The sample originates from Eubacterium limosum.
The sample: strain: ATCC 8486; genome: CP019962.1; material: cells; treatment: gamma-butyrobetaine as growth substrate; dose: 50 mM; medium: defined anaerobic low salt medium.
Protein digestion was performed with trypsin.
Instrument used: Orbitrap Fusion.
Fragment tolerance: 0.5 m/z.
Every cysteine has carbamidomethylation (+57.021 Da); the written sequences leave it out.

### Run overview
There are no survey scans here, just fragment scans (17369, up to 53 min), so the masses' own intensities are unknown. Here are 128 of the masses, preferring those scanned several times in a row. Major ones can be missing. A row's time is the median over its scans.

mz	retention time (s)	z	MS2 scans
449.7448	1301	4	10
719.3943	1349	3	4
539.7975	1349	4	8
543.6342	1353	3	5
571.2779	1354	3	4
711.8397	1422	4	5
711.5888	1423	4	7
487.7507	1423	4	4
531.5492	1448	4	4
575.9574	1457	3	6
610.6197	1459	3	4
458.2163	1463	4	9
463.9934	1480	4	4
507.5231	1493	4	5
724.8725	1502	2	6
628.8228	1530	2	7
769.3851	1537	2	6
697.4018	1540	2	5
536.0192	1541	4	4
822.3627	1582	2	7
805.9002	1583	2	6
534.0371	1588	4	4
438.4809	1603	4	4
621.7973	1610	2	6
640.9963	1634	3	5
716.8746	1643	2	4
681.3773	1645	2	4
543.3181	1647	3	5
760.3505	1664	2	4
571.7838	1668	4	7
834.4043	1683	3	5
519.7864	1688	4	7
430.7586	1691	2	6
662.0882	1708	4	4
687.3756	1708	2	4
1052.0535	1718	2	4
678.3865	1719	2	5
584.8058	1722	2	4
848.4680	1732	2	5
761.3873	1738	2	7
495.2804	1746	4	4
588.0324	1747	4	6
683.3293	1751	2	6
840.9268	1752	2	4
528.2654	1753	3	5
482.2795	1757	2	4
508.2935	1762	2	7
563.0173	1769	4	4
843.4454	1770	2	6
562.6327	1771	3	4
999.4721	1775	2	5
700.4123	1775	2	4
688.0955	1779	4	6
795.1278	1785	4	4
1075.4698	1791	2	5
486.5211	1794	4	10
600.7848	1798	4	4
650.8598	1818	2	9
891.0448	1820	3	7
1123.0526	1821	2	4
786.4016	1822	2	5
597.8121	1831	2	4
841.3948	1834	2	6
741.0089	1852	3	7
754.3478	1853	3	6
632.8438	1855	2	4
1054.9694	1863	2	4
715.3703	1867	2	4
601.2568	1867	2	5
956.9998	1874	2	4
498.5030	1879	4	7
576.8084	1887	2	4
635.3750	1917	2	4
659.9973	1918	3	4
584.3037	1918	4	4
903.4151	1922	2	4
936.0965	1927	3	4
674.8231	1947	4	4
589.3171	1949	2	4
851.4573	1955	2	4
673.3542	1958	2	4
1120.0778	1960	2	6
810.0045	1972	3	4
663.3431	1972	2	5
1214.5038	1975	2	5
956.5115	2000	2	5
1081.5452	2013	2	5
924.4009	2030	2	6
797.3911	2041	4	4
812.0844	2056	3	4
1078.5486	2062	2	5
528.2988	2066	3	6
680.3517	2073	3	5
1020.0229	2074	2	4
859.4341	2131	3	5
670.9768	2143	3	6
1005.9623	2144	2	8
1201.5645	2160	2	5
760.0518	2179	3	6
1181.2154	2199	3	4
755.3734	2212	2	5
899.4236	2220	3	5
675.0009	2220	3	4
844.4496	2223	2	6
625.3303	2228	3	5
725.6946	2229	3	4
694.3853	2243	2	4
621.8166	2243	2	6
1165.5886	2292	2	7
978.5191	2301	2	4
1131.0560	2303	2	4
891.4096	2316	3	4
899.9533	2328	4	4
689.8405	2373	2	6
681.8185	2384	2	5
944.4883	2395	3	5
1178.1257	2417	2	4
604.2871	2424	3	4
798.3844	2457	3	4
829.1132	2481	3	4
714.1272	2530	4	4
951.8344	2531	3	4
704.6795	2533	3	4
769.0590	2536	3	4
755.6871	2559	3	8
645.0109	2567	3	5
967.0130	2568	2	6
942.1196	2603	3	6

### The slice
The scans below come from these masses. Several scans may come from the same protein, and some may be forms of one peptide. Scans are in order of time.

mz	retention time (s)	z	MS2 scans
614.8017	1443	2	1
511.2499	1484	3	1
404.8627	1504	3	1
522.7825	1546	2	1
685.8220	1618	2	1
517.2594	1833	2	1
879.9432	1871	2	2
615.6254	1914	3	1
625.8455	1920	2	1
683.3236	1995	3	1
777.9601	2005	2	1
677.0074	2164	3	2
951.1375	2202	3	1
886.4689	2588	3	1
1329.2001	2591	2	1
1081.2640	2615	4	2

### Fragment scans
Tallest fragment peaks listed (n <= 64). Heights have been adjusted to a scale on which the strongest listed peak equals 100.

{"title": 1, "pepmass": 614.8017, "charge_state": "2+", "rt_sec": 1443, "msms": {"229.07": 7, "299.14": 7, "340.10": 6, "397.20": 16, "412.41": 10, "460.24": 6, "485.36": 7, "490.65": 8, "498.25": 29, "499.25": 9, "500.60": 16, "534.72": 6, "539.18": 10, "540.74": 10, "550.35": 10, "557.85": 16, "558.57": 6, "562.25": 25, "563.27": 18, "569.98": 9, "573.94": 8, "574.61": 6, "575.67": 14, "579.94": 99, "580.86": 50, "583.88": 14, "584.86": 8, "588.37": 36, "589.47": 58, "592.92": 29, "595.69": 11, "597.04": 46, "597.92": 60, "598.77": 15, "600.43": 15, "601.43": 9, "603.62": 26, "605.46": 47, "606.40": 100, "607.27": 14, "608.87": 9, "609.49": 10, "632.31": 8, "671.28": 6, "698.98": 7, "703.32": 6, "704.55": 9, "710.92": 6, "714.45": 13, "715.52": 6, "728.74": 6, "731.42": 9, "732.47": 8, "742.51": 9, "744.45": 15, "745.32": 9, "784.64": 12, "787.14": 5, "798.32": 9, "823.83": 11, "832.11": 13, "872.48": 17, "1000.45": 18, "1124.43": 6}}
Fragment annotation: parent-H2O(2+) (605.46); y4 (498.25); y8 (1000.45); y7 (872.48); y9(2+) (557.85); y3 (397.20); y6 (744.45); y6 M+1 (745.32); y4 M+1 (499.25); b6 (731.42); b5 (632.31); y5(2+) (299.14); b4 (485.36); b2 (229.07); a6 (703.32); b3-NH3 (340.10)
Likeliest peptide: NNQQFVTSYK (very strong)
From: Stage 0 sporulation protein A homolog (PTZ04_17110, A0ABT5UVI5)

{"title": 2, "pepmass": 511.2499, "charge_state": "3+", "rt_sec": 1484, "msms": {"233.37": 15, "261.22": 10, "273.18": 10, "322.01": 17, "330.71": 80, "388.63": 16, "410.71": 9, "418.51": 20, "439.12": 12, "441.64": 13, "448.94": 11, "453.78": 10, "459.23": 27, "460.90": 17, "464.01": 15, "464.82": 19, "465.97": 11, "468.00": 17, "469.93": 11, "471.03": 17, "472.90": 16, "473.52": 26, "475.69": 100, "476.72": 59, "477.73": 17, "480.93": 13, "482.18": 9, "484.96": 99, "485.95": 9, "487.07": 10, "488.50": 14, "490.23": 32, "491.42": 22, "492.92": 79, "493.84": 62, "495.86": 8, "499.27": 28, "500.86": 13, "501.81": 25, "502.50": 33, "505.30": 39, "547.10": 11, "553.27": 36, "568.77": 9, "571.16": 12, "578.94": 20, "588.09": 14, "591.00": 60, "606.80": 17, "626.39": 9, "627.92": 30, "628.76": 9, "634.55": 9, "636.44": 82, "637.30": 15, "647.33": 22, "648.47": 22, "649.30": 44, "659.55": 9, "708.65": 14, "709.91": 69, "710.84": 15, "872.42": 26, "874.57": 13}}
Fragment annotation: b8-H2O(2+) (484.96); y10(2+) (636.44); y5(2+) (330.71); y11(2+) (709.91); parent-H2O(3+) (505.30); b7 (872.42); y9(2+) (578.94); b2 (261.22); y7(2+) (453.78); b5 (626.39)
Likeliest peptide: IFDHLMDNKENR (very strong)
From: Stage 0 sporulation protein A homolog (PTZ04_17110, A0ABT5UVI5)

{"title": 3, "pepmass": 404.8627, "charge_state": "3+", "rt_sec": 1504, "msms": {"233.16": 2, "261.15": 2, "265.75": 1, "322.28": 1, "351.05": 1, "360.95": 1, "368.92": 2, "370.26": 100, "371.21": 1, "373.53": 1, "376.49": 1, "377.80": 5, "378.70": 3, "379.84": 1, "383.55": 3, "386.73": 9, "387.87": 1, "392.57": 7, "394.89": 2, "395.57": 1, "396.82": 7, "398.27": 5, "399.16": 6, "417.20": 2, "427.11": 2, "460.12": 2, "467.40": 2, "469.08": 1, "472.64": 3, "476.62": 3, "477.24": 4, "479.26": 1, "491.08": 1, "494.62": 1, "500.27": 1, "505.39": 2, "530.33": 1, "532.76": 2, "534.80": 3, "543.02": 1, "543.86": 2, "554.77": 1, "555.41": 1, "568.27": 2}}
Fragment annotation: none made
Likeliest peptide: unidentified

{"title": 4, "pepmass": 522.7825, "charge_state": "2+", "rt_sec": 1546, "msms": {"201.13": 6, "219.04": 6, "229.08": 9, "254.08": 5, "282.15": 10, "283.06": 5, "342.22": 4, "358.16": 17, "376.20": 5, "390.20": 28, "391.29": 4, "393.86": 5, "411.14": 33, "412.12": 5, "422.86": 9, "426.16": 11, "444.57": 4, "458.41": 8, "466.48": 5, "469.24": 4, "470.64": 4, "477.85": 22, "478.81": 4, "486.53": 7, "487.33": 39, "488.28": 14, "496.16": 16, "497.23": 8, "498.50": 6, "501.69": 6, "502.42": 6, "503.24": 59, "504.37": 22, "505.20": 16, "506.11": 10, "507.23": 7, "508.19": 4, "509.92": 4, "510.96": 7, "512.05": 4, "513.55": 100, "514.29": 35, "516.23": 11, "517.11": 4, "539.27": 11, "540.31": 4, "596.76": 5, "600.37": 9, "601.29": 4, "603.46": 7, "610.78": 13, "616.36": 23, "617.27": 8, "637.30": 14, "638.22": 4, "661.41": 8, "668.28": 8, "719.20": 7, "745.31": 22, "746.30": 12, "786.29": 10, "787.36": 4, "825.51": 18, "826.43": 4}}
Fragment annotation: parent-H2O(2+) (513.55); y4 (503.24); b4-H2O (411.14); y3 (390.20); y5 (616.36); y6 (745.31); y4 M+1 (504.37); b6-H2O (637.30); y6 M+1 (746.30); b3-H2O (282.15); y7(2+) (422.86); y5 M+1 (617.27); b2 (201.13); b4-H2O M+1 (412.12); b6-H2O M+1 (638.22); y3 M+1 (391.29)
Likeliest peptide: EAVEILNEK (very strong)
From: 2-oxoacid:ferredoxin oxidoreductase subunit alpha (B2M23_11700, A0AAC9QUZ5)

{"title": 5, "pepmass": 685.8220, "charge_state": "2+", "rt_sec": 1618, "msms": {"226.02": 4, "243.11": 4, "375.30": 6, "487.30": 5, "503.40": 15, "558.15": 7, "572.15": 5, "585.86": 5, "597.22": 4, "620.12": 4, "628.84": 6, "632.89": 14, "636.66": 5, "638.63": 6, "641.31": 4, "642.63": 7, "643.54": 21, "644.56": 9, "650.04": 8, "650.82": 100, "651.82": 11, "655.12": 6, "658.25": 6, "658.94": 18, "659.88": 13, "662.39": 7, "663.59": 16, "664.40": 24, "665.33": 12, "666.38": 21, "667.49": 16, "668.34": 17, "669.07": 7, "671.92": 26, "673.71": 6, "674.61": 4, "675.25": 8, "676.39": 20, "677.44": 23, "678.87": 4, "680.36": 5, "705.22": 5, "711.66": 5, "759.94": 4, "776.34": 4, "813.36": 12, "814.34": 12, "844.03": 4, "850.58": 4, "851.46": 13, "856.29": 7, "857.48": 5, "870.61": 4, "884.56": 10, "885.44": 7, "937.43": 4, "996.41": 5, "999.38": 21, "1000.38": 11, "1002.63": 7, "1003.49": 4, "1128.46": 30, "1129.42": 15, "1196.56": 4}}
Fragment annotation: y9 (1128.46); y5 (666.38); y8 (999.38); y4 (503.40); y9 M+1 (1129.42); y6 (813.36); y8 M+1 (1000.38); y7 (884.56); b5 (558.15); y7 M+1 (885.44); y10(2+) (628.84); y3 (375.30); b6 (705.22); b8 (996.41); b4 (487.30); b10 (1196.56); b2-NH3 (226.02); b2 (243.11)
Likeliest peptide: NQEDAFYQTVR (very strong)
From: 2-oxoacid:ferredoxin oxidoreductase subunit alpha (B2M23_11700, A0AAC9QUZ5)

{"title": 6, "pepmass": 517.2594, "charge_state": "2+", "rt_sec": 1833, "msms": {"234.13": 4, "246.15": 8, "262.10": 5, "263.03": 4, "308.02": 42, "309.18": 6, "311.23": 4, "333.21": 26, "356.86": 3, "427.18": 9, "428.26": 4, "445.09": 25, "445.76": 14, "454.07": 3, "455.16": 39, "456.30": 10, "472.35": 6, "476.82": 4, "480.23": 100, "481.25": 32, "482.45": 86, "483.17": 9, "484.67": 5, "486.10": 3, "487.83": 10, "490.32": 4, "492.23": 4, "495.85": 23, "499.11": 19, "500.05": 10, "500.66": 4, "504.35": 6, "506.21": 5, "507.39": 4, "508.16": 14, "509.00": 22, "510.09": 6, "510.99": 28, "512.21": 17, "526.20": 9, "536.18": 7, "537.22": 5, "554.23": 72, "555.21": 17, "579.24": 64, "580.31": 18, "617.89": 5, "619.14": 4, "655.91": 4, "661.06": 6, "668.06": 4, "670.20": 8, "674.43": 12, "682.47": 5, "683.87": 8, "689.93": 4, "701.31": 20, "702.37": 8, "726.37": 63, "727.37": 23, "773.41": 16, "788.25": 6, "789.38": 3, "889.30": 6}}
Fragment annotation: y4 (480.23); b5 (554.23); y5 (579.24); y6 (726.37); b3 (308.02); b4 (455.16); y4 M+1 (481.25); y3 (333.21); y6 M+1 (727.37); b6 (701.31); y5 M+1 (580.31); b5 M+1 (555.21); parent-H2O(2+) (508.16); b4 M+1 (456.30); a4 (427.18); a5 (526.20); b6 M+1 (702.37); y2 (246.15); b5-H2O (536.18); b7 (788.25); b7 M+1 (789.38)
Likeliest peptide: SGYFVFSAR (very strong)
From: 2-oxoacid:ferredoxin oxidoreductase subunit alpha (B2M23_11700, A0AAC9QUZ5)

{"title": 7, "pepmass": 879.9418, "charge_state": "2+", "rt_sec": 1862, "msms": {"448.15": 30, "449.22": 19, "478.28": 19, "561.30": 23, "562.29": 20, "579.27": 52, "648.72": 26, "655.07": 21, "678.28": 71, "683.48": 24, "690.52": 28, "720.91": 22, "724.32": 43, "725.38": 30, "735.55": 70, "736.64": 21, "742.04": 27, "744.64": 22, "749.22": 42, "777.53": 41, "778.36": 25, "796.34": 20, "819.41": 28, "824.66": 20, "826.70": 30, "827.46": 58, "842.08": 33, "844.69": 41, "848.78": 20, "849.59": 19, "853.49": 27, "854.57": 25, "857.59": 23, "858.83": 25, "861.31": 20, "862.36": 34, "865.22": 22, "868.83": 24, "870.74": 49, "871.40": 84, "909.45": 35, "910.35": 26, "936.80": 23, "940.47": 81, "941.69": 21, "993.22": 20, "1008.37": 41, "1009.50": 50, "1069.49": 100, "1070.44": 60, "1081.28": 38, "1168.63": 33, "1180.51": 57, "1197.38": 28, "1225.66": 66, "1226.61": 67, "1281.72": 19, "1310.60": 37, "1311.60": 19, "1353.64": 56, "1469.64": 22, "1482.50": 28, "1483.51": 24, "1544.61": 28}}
Fragment annotation: y9 (1069.49); y8 (940.47); y6 (678.28); y11 (1225.66); y9 M+1 (1070.44); b10 (1180.51); y12 (1353.64); y5 (579.27); parent-H2O(2+) (870.74); y7 (777.53); y10 (1168.63); b7 (819.41); y13(2+) (742.04); y7 M+1 (778.36); y5-H2O (561.30); b11 (1281.72); y4 (478.28)
Likeliest peptide: YLEQGVEYVVTTETK (very strong)
From: Pur operon repressor (purR, A0ABT5UWQ7)

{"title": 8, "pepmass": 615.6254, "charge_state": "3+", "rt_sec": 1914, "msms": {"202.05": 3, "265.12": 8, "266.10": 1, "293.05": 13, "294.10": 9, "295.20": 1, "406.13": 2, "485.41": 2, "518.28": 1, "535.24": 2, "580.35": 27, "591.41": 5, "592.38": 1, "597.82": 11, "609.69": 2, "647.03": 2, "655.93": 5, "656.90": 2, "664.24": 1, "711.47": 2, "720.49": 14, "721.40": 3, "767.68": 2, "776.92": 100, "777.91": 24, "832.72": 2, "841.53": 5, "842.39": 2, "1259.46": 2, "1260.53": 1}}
Fragment annotation: y13(2+) (776.92); y12(2+) (720.49); b2 (293.05); y2 (294.10); a2 (265.12); y11(2+) (655.93); y10(2+) (591.41); y14(2+) (841.53); y12-H2O(2+) (711.47); b3 (406.13); y8(2+) (485.41); parent-H2O(3+) (609.69); b4 (535.24); b5 (664.24)
Likeliest peptide: YELEEPDFLGDKDFK (very strong)
From: 2-oxoacid:ferredoxin oxidoreductase subunit alpha (B2M23_11700, A0AAC9QUZ5)

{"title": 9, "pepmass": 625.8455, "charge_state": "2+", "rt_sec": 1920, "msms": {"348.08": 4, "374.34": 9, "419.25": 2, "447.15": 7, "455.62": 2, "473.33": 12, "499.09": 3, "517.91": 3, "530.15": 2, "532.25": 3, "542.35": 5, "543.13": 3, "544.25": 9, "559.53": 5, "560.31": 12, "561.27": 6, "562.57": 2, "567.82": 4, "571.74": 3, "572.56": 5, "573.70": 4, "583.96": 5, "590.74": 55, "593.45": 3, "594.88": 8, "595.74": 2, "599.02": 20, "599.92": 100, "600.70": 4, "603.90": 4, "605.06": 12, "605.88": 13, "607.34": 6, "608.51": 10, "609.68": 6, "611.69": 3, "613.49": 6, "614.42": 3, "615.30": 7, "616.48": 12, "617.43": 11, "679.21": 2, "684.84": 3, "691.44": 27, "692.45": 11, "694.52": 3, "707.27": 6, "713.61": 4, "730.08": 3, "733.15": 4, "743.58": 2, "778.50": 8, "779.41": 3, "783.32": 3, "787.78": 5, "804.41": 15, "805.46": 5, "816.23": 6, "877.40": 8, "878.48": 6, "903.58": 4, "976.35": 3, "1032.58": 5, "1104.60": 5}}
Fragment annotation: y6 (691.44); y7 (804.41); b5 (560.31); y4 (473.33); y6 M+1 (692.45); y3 (374.34); y5 (544.25); b8 (877.40); b7 (778.50); b4 (447.15); b6 (707.27); b8 M+1 (878.48); y7 M+1 (805.46); b10 (1104.60); b5-H2O (542.35); y9 (1032.58); y8 (903.58); b3 (348.08); b7 M+1 (779.41); a4 (419.25)
Likeliest peptide: MSEVIFAVVQK (very strong)
From: Stage 0 sporulation protein A homolog (PTZ04_17110, A0ABT5UVI5)

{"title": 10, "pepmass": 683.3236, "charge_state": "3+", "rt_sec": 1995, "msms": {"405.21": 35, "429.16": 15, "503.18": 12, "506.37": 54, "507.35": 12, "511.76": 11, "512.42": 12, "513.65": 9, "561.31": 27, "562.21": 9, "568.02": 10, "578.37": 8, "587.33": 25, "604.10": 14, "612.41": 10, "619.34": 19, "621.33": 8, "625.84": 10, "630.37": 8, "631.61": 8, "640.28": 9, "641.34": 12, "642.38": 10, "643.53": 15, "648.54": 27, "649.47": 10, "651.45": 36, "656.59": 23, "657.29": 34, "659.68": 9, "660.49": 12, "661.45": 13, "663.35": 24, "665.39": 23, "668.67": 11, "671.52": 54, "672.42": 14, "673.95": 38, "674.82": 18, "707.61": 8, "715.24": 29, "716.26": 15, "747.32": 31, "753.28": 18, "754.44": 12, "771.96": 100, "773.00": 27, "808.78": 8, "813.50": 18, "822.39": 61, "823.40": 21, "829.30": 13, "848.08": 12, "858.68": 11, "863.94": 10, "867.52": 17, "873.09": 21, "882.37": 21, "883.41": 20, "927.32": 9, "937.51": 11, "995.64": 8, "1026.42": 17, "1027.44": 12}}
Fragment annotation: b13(2+) (771.96); b14(2+) (822.39); y4 (506.37); b11(2+) (651.45); y3 (405.21); y6 (747.32); b12(2+) (715.24); y9(2+) (561.31); b10(2+) (587.33); b15(2+) (873.09); y5 (619.34); b9 (1026.42); b4-H2O (429.16); b9 M+1 (1027.44); y4 M+1 (507.35); y8(2+) (511.76); b16(2+) (937.51); y10(2+) (625.84); b8 (927.32)
Likeliest peptide: DDESHTLEVFQQITTER (very strong)
From: histidine kinase (B2M23_15585, A0AAC9QWB8)

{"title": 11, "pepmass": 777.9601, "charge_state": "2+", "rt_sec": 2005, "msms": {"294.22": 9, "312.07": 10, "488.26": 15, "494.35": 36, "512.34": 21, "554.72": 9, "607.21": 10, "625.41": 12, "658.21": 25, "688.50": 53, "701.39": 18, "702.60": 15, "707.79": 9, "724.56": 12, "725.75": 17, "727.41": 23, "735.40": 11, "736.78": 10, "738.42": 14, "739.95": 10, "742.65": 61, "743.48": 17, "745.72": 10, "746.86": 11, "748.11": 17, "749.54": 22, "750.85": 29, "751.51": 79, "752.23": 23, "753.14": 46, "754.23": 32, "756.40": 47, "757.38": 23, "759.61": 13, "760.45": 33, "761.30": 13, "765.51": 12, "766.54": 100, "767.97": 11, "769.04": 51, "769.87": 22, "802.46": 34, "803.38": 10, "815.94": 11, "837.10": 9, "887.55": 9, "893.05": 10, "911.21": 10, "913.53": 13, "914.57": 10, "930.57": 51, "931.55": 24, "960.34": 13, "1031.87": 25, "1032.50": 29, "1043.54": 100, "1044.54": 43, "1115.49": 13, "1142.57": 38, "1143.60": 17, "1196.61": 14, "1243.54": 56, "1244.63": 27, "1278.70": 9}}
Fragment annotation: y9 (1043.54); y11 (1243.54); y8 (930.57); parent-H2O(2+) (769.04); b7 (753.14); y9 M+1 (1044.54); y10 (1142.57); b5-H2O (494.35); y7 (802.46); y11 M+1 (1244.63); y8 M+1 (931.55); y13(2+) (727.41); b5 (512.34); y6 (701.39); y10 M+1 (1143.60); y4 (488.26); b11 (1196.61); b6 (625.41); b7-H2O (735.40); y7 M+1 (803.38); b3 (312.07); b6-H2O (607.21); b3-H2O (294.22); b12-NH3 (1278.70)
Likeliest peptide: TPLTVIQTNVEVLK (very strong)
From: histidine kinase (B2M23_15585, A0AAC9QWB8)

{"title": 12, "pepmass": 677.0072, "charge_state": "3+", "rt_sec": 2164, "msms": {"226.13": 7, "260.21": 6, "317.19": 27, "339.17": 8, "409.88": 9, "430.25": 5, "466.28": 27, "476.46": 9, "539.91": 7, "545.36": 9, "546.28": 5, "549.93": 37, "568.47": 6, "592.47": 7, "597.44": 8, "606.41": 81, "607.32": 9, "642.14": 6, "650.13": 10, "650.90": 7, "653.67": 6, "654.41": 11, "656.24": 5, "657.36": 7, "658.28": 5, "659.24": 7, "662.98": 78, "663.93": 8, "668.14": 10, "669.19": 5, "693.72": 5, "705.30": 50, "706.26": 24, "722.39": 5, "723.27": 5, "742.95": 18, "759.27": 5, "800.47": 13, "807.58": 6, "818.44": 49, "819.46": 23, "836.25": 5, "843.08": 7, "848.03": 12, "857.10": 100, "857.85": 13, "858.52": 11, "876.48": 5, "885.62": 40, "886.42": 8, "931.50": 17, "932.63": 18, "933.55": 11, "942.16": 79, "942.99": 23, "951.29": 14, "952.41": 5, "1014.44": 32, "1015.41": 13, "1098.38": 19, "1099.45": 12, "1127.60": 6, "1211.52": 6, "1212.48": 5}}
Fragment annotation: b15(2+) (857.10); b11(2+) (606.41); b17(2+) (942.16); b12(2+) (662.98); y6 (705.30); y7 (818.44); b16(2+) (885.62); b10(2+) (549.93); y8(2+) (466.28); y3 (317.19); y6 M+1 (706.26); y7 M+1 (819.46); b10 (1098.38); b13(2+) (742.95); y8 (931.50); b9 (951.29); b14(2+) (800.47); b10 M+1 (1099.45); b15-H2O(2+) (848.03); y12(2+) (654.41); y5 (545.36); b9(2+) (476.46); y7(2+) (409.88); y9(2+) (539.91); b11 (1211.52); y2 (260.21); y10(2+) (568.47); y4 (430.25); b9 M+1 (952.41); b6 (722.39); b11 M+1 (1212.48)
Likeliest peptide: HQDELVDGGFILCDIGLK (very strong)
From: 2-oxoacid:ferredoxin oxidoreductase subunit alpha (B2M23_11700, A0AAC9QUZ5)

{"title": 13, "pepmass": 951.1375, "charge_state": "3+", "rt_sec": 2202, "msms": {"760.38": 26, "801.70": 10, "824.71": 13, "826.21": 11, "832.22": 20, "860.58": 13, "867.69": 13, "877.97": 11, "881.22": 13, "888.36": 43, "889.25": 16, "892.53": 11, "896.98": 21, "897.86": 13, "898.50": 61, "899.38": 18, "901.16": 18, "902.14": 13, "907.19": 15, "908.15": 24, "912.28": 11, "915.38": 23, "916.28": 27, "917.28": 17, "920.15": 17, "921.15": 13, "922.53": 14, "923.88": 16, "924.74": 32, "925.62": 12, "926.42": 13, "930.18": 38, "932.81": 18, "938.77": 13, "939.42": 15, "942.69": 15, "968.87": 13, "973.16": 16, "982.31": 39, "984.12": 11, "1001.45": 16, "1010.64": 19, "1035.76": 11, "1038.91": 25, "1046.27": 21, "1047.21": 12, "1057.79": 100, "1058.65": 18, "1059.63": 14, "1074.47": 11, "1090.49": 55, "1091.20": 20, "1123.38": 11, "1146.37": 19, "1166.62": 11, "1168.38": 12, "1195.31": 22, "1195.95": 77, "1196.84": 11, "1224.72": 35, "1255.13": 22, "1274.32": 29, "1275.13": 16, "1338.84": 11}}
Fragment annotation: none made
Likeliest peptide: unidentified

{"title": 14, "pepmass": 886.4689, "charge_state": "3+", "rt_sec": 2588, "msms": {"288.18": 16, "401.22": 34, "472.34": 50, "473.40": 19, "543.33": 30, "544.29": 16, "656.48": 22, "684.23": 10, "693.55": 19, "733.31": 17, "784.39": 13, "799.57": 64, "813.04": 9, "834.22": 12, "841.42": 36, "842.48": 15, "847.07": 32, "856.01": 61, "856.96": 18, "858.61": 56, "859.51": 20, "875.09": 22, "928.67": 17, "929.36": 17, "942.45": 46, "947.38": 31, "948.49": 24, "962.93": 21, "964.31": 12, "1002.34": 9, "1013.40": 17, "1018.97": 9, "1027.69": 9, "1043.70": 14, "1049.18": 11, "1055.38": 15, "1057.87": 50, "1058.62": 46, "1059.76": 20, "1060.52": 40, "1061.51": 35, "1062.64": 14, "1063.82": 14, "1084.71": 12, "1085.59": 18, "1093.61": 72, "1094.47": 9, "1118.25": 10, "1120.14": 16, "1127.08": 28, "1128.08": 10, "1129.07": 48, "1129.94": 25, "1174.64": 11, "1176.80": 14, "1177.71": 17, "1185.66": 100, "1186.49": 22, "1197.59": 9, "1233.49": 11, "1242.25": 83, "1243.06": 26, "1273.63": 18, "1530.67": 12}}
Fragment annotation: b23(2+) (1185.66); b24(2+) (1242.25); b21(2+) (1093.61); y15(2+) (799.57); y16(2+) (856.01); b16(2+) (858.61); b20(2+) (1057.87); y4 (472.34); b22(2+) (1129.07); y9 (942.45); b10 (1060.52); y8 (841.42); y3 (401.22); y16-H2O(2+) (847.07); b9 (947.38); y5 (543.33); y21(2+) (1127.08); y6 (656.48); y18(2+) (962.93); y4 M+1 (473.40); b12 (1273.63); b9-H2O (929.36); b7 (733.31); b22-H2O(2+) (1120.14); y2 (288.18); y8 M+1 (842.48); b23-H2O(2+) (1176.80); y7 (784.39); b14 (1530.67); b21-H2O(2+) (1084.71); b8 (834.22); b20-H2O(2+) (1049.18); b11 (1174.64); y21-H2O(2+) (1118.25); y19(2+) (1027.69)
Likeliest peptide: GFAEQAETIINVEQNATGQLAALLR (very strong)
From: 2-oxoacid:ferredoxin oxidoreductase subunit alpha (B2M23_11700, A0AAC9QUZ5)

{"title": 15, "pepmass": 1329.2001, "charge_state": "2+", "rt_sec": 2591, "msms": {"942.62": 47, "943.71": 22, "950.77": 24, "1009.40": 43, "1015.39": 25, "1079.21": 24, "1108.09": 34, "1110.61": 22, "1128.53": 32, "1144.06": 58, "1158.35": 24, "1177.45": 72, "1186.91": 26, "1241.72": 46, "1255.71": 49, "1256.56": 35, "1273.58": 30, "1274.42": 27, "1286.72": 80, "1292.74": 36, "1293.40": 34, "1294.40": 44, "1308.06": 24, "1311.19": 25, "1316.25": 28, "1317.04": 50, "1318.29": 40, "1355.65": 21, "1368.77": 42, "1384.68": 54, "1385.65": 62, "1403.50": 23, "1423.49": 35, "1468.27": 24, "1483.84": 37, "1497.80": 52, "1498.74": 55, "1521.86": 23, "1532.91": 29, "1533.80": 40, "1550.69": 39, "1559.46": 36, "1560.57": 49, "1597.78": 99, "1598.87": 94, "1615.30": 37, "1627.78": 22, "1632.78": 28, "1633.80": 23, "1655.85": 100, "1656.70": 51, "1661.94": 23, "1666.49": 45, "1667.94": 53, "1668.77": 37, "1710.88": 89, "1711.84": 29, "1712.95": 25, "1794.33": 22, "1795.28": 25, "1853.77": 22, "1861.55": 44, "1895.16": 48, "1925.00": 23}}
Fragment annotation: y15 (1597.78); y15 M+1 (1598.87); y16 (1710.88); y13 (1384.68); y12 (1255.71); y9 (942.62); y14 (1483.84); y12 M+1 (1256.56); b12 (1273.58); y16 M+1 (1711.84); b12 M+1 (1274.42); y18 (1925.00); y11-NH3 (1110.61); y9 M+1 (943.71); b15-NH3 (1627.78)
Likeliest peptide: GFAEQAETIINVEQNATGQLAALLR (strong)
From: 2-oxoacid:ferredoxin oxidoreductase subunit alpha (B2M23_11700, A0AAC9QUZ5)

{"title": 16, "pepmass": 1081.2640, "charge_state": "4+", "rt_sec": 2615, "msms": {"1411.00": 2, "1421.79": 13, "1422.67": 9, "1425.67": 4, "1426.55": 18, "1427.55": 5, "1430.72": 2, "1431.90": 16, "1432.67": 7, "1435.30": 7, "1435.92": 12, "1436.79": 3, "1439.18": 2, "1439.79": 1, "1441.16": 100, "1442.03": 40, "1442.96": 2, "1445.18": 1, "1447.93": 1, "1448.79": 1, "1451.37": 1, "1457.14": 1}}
Fragment annotation: none made
Likeliest peptide: unassigned

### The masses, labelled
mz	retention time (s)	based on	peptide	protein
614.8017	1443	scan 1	NNQQFVTSYK	Stage 0 sporulation protein A homolog (A0ABT5UVI5)
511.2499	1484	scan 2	IFDHLMDNKENR	Stage 0 sporulation protein A homolog (A0ABT5UVI5)
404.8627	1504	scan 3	unknown	-
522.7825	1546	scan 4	EAVEILNEK	2-oxoacid:ferredoxin oxidoreductase subunit alpha (A0AAC9QUZ5)
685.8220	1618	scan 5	NQEDAFYQTVR	2-oxoacid:ferredoxin oxidoreductase subunit alpha (A0AAC9QUZ5)
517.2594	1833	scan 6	SGYFVFSAR	2-oxoacid:ferredoxin oxidoreductase subunit alpha (A0AAC9QUZ5)
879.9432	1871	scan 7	YLEQGVEYVVTTETK	purR
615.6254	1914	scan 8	YELEEPDFLGDKDFK	2-oxoacid:ferredoxin oxidoreductase subunit alpha (A0AAC9QUZ5)
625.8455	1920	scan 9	MSEVIFAVVQK	Stage 0 sporulation protein A homolog (A0ABT5UVI5)
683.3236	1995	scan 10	DDESHTLEVFQQITTER	histidine kinase (A0AAC9QWB8)
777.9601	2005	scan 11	TPLTVIQTNVEVLK	histidine kinase (A0AAC9QWB8)
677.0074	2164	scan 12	HQDELVDGGFILCDIGLK	2-oxoacid:ferredoxin oxidoreductase subunit alpha (A0AAC9QUZ5)
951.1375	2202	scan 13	unknown	-
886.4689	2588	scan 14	GFAEQAETIINVEQNATGQLAALLR	2-oxoacid:ferredoxin oxidoreductase subunit alpha (A0AAC9QUZ5)
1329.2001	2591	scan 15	GFAEQAETIINVEQNATGQLAALLR	2-oxoacid:ferredoxin oxidoreductase subunit alpha (A0AAC9QUZ5)
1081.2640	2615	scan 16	unknown	-

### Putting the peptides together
- Scans 1, 2 and 9: 3 peptides of Stage 0 sporulation protein A homolog (PTZ04_17110, A0ABT5UVI5). These scans cover residues 135-145, 203-212 and 228-239 of its 358 residues.
- Scans 4, 5, 6, 8, 12, 14 and 15: 6 peptides of 2-oxoacid:ferredoxin oxidoreductase subunit alpha (B2M23_11700, A0AAC9QUZ5). These scans cover residues 28-36, 79-96, 319-329, 439-453, 468-476 and 499-523 of its 557 residues.
- Scans 10 and 11: 2 peptides of histidine kinase (B2M23_15585, A0AAC9QWB8). These scans cover residues 134-150 and 206-219 of its 418 residues.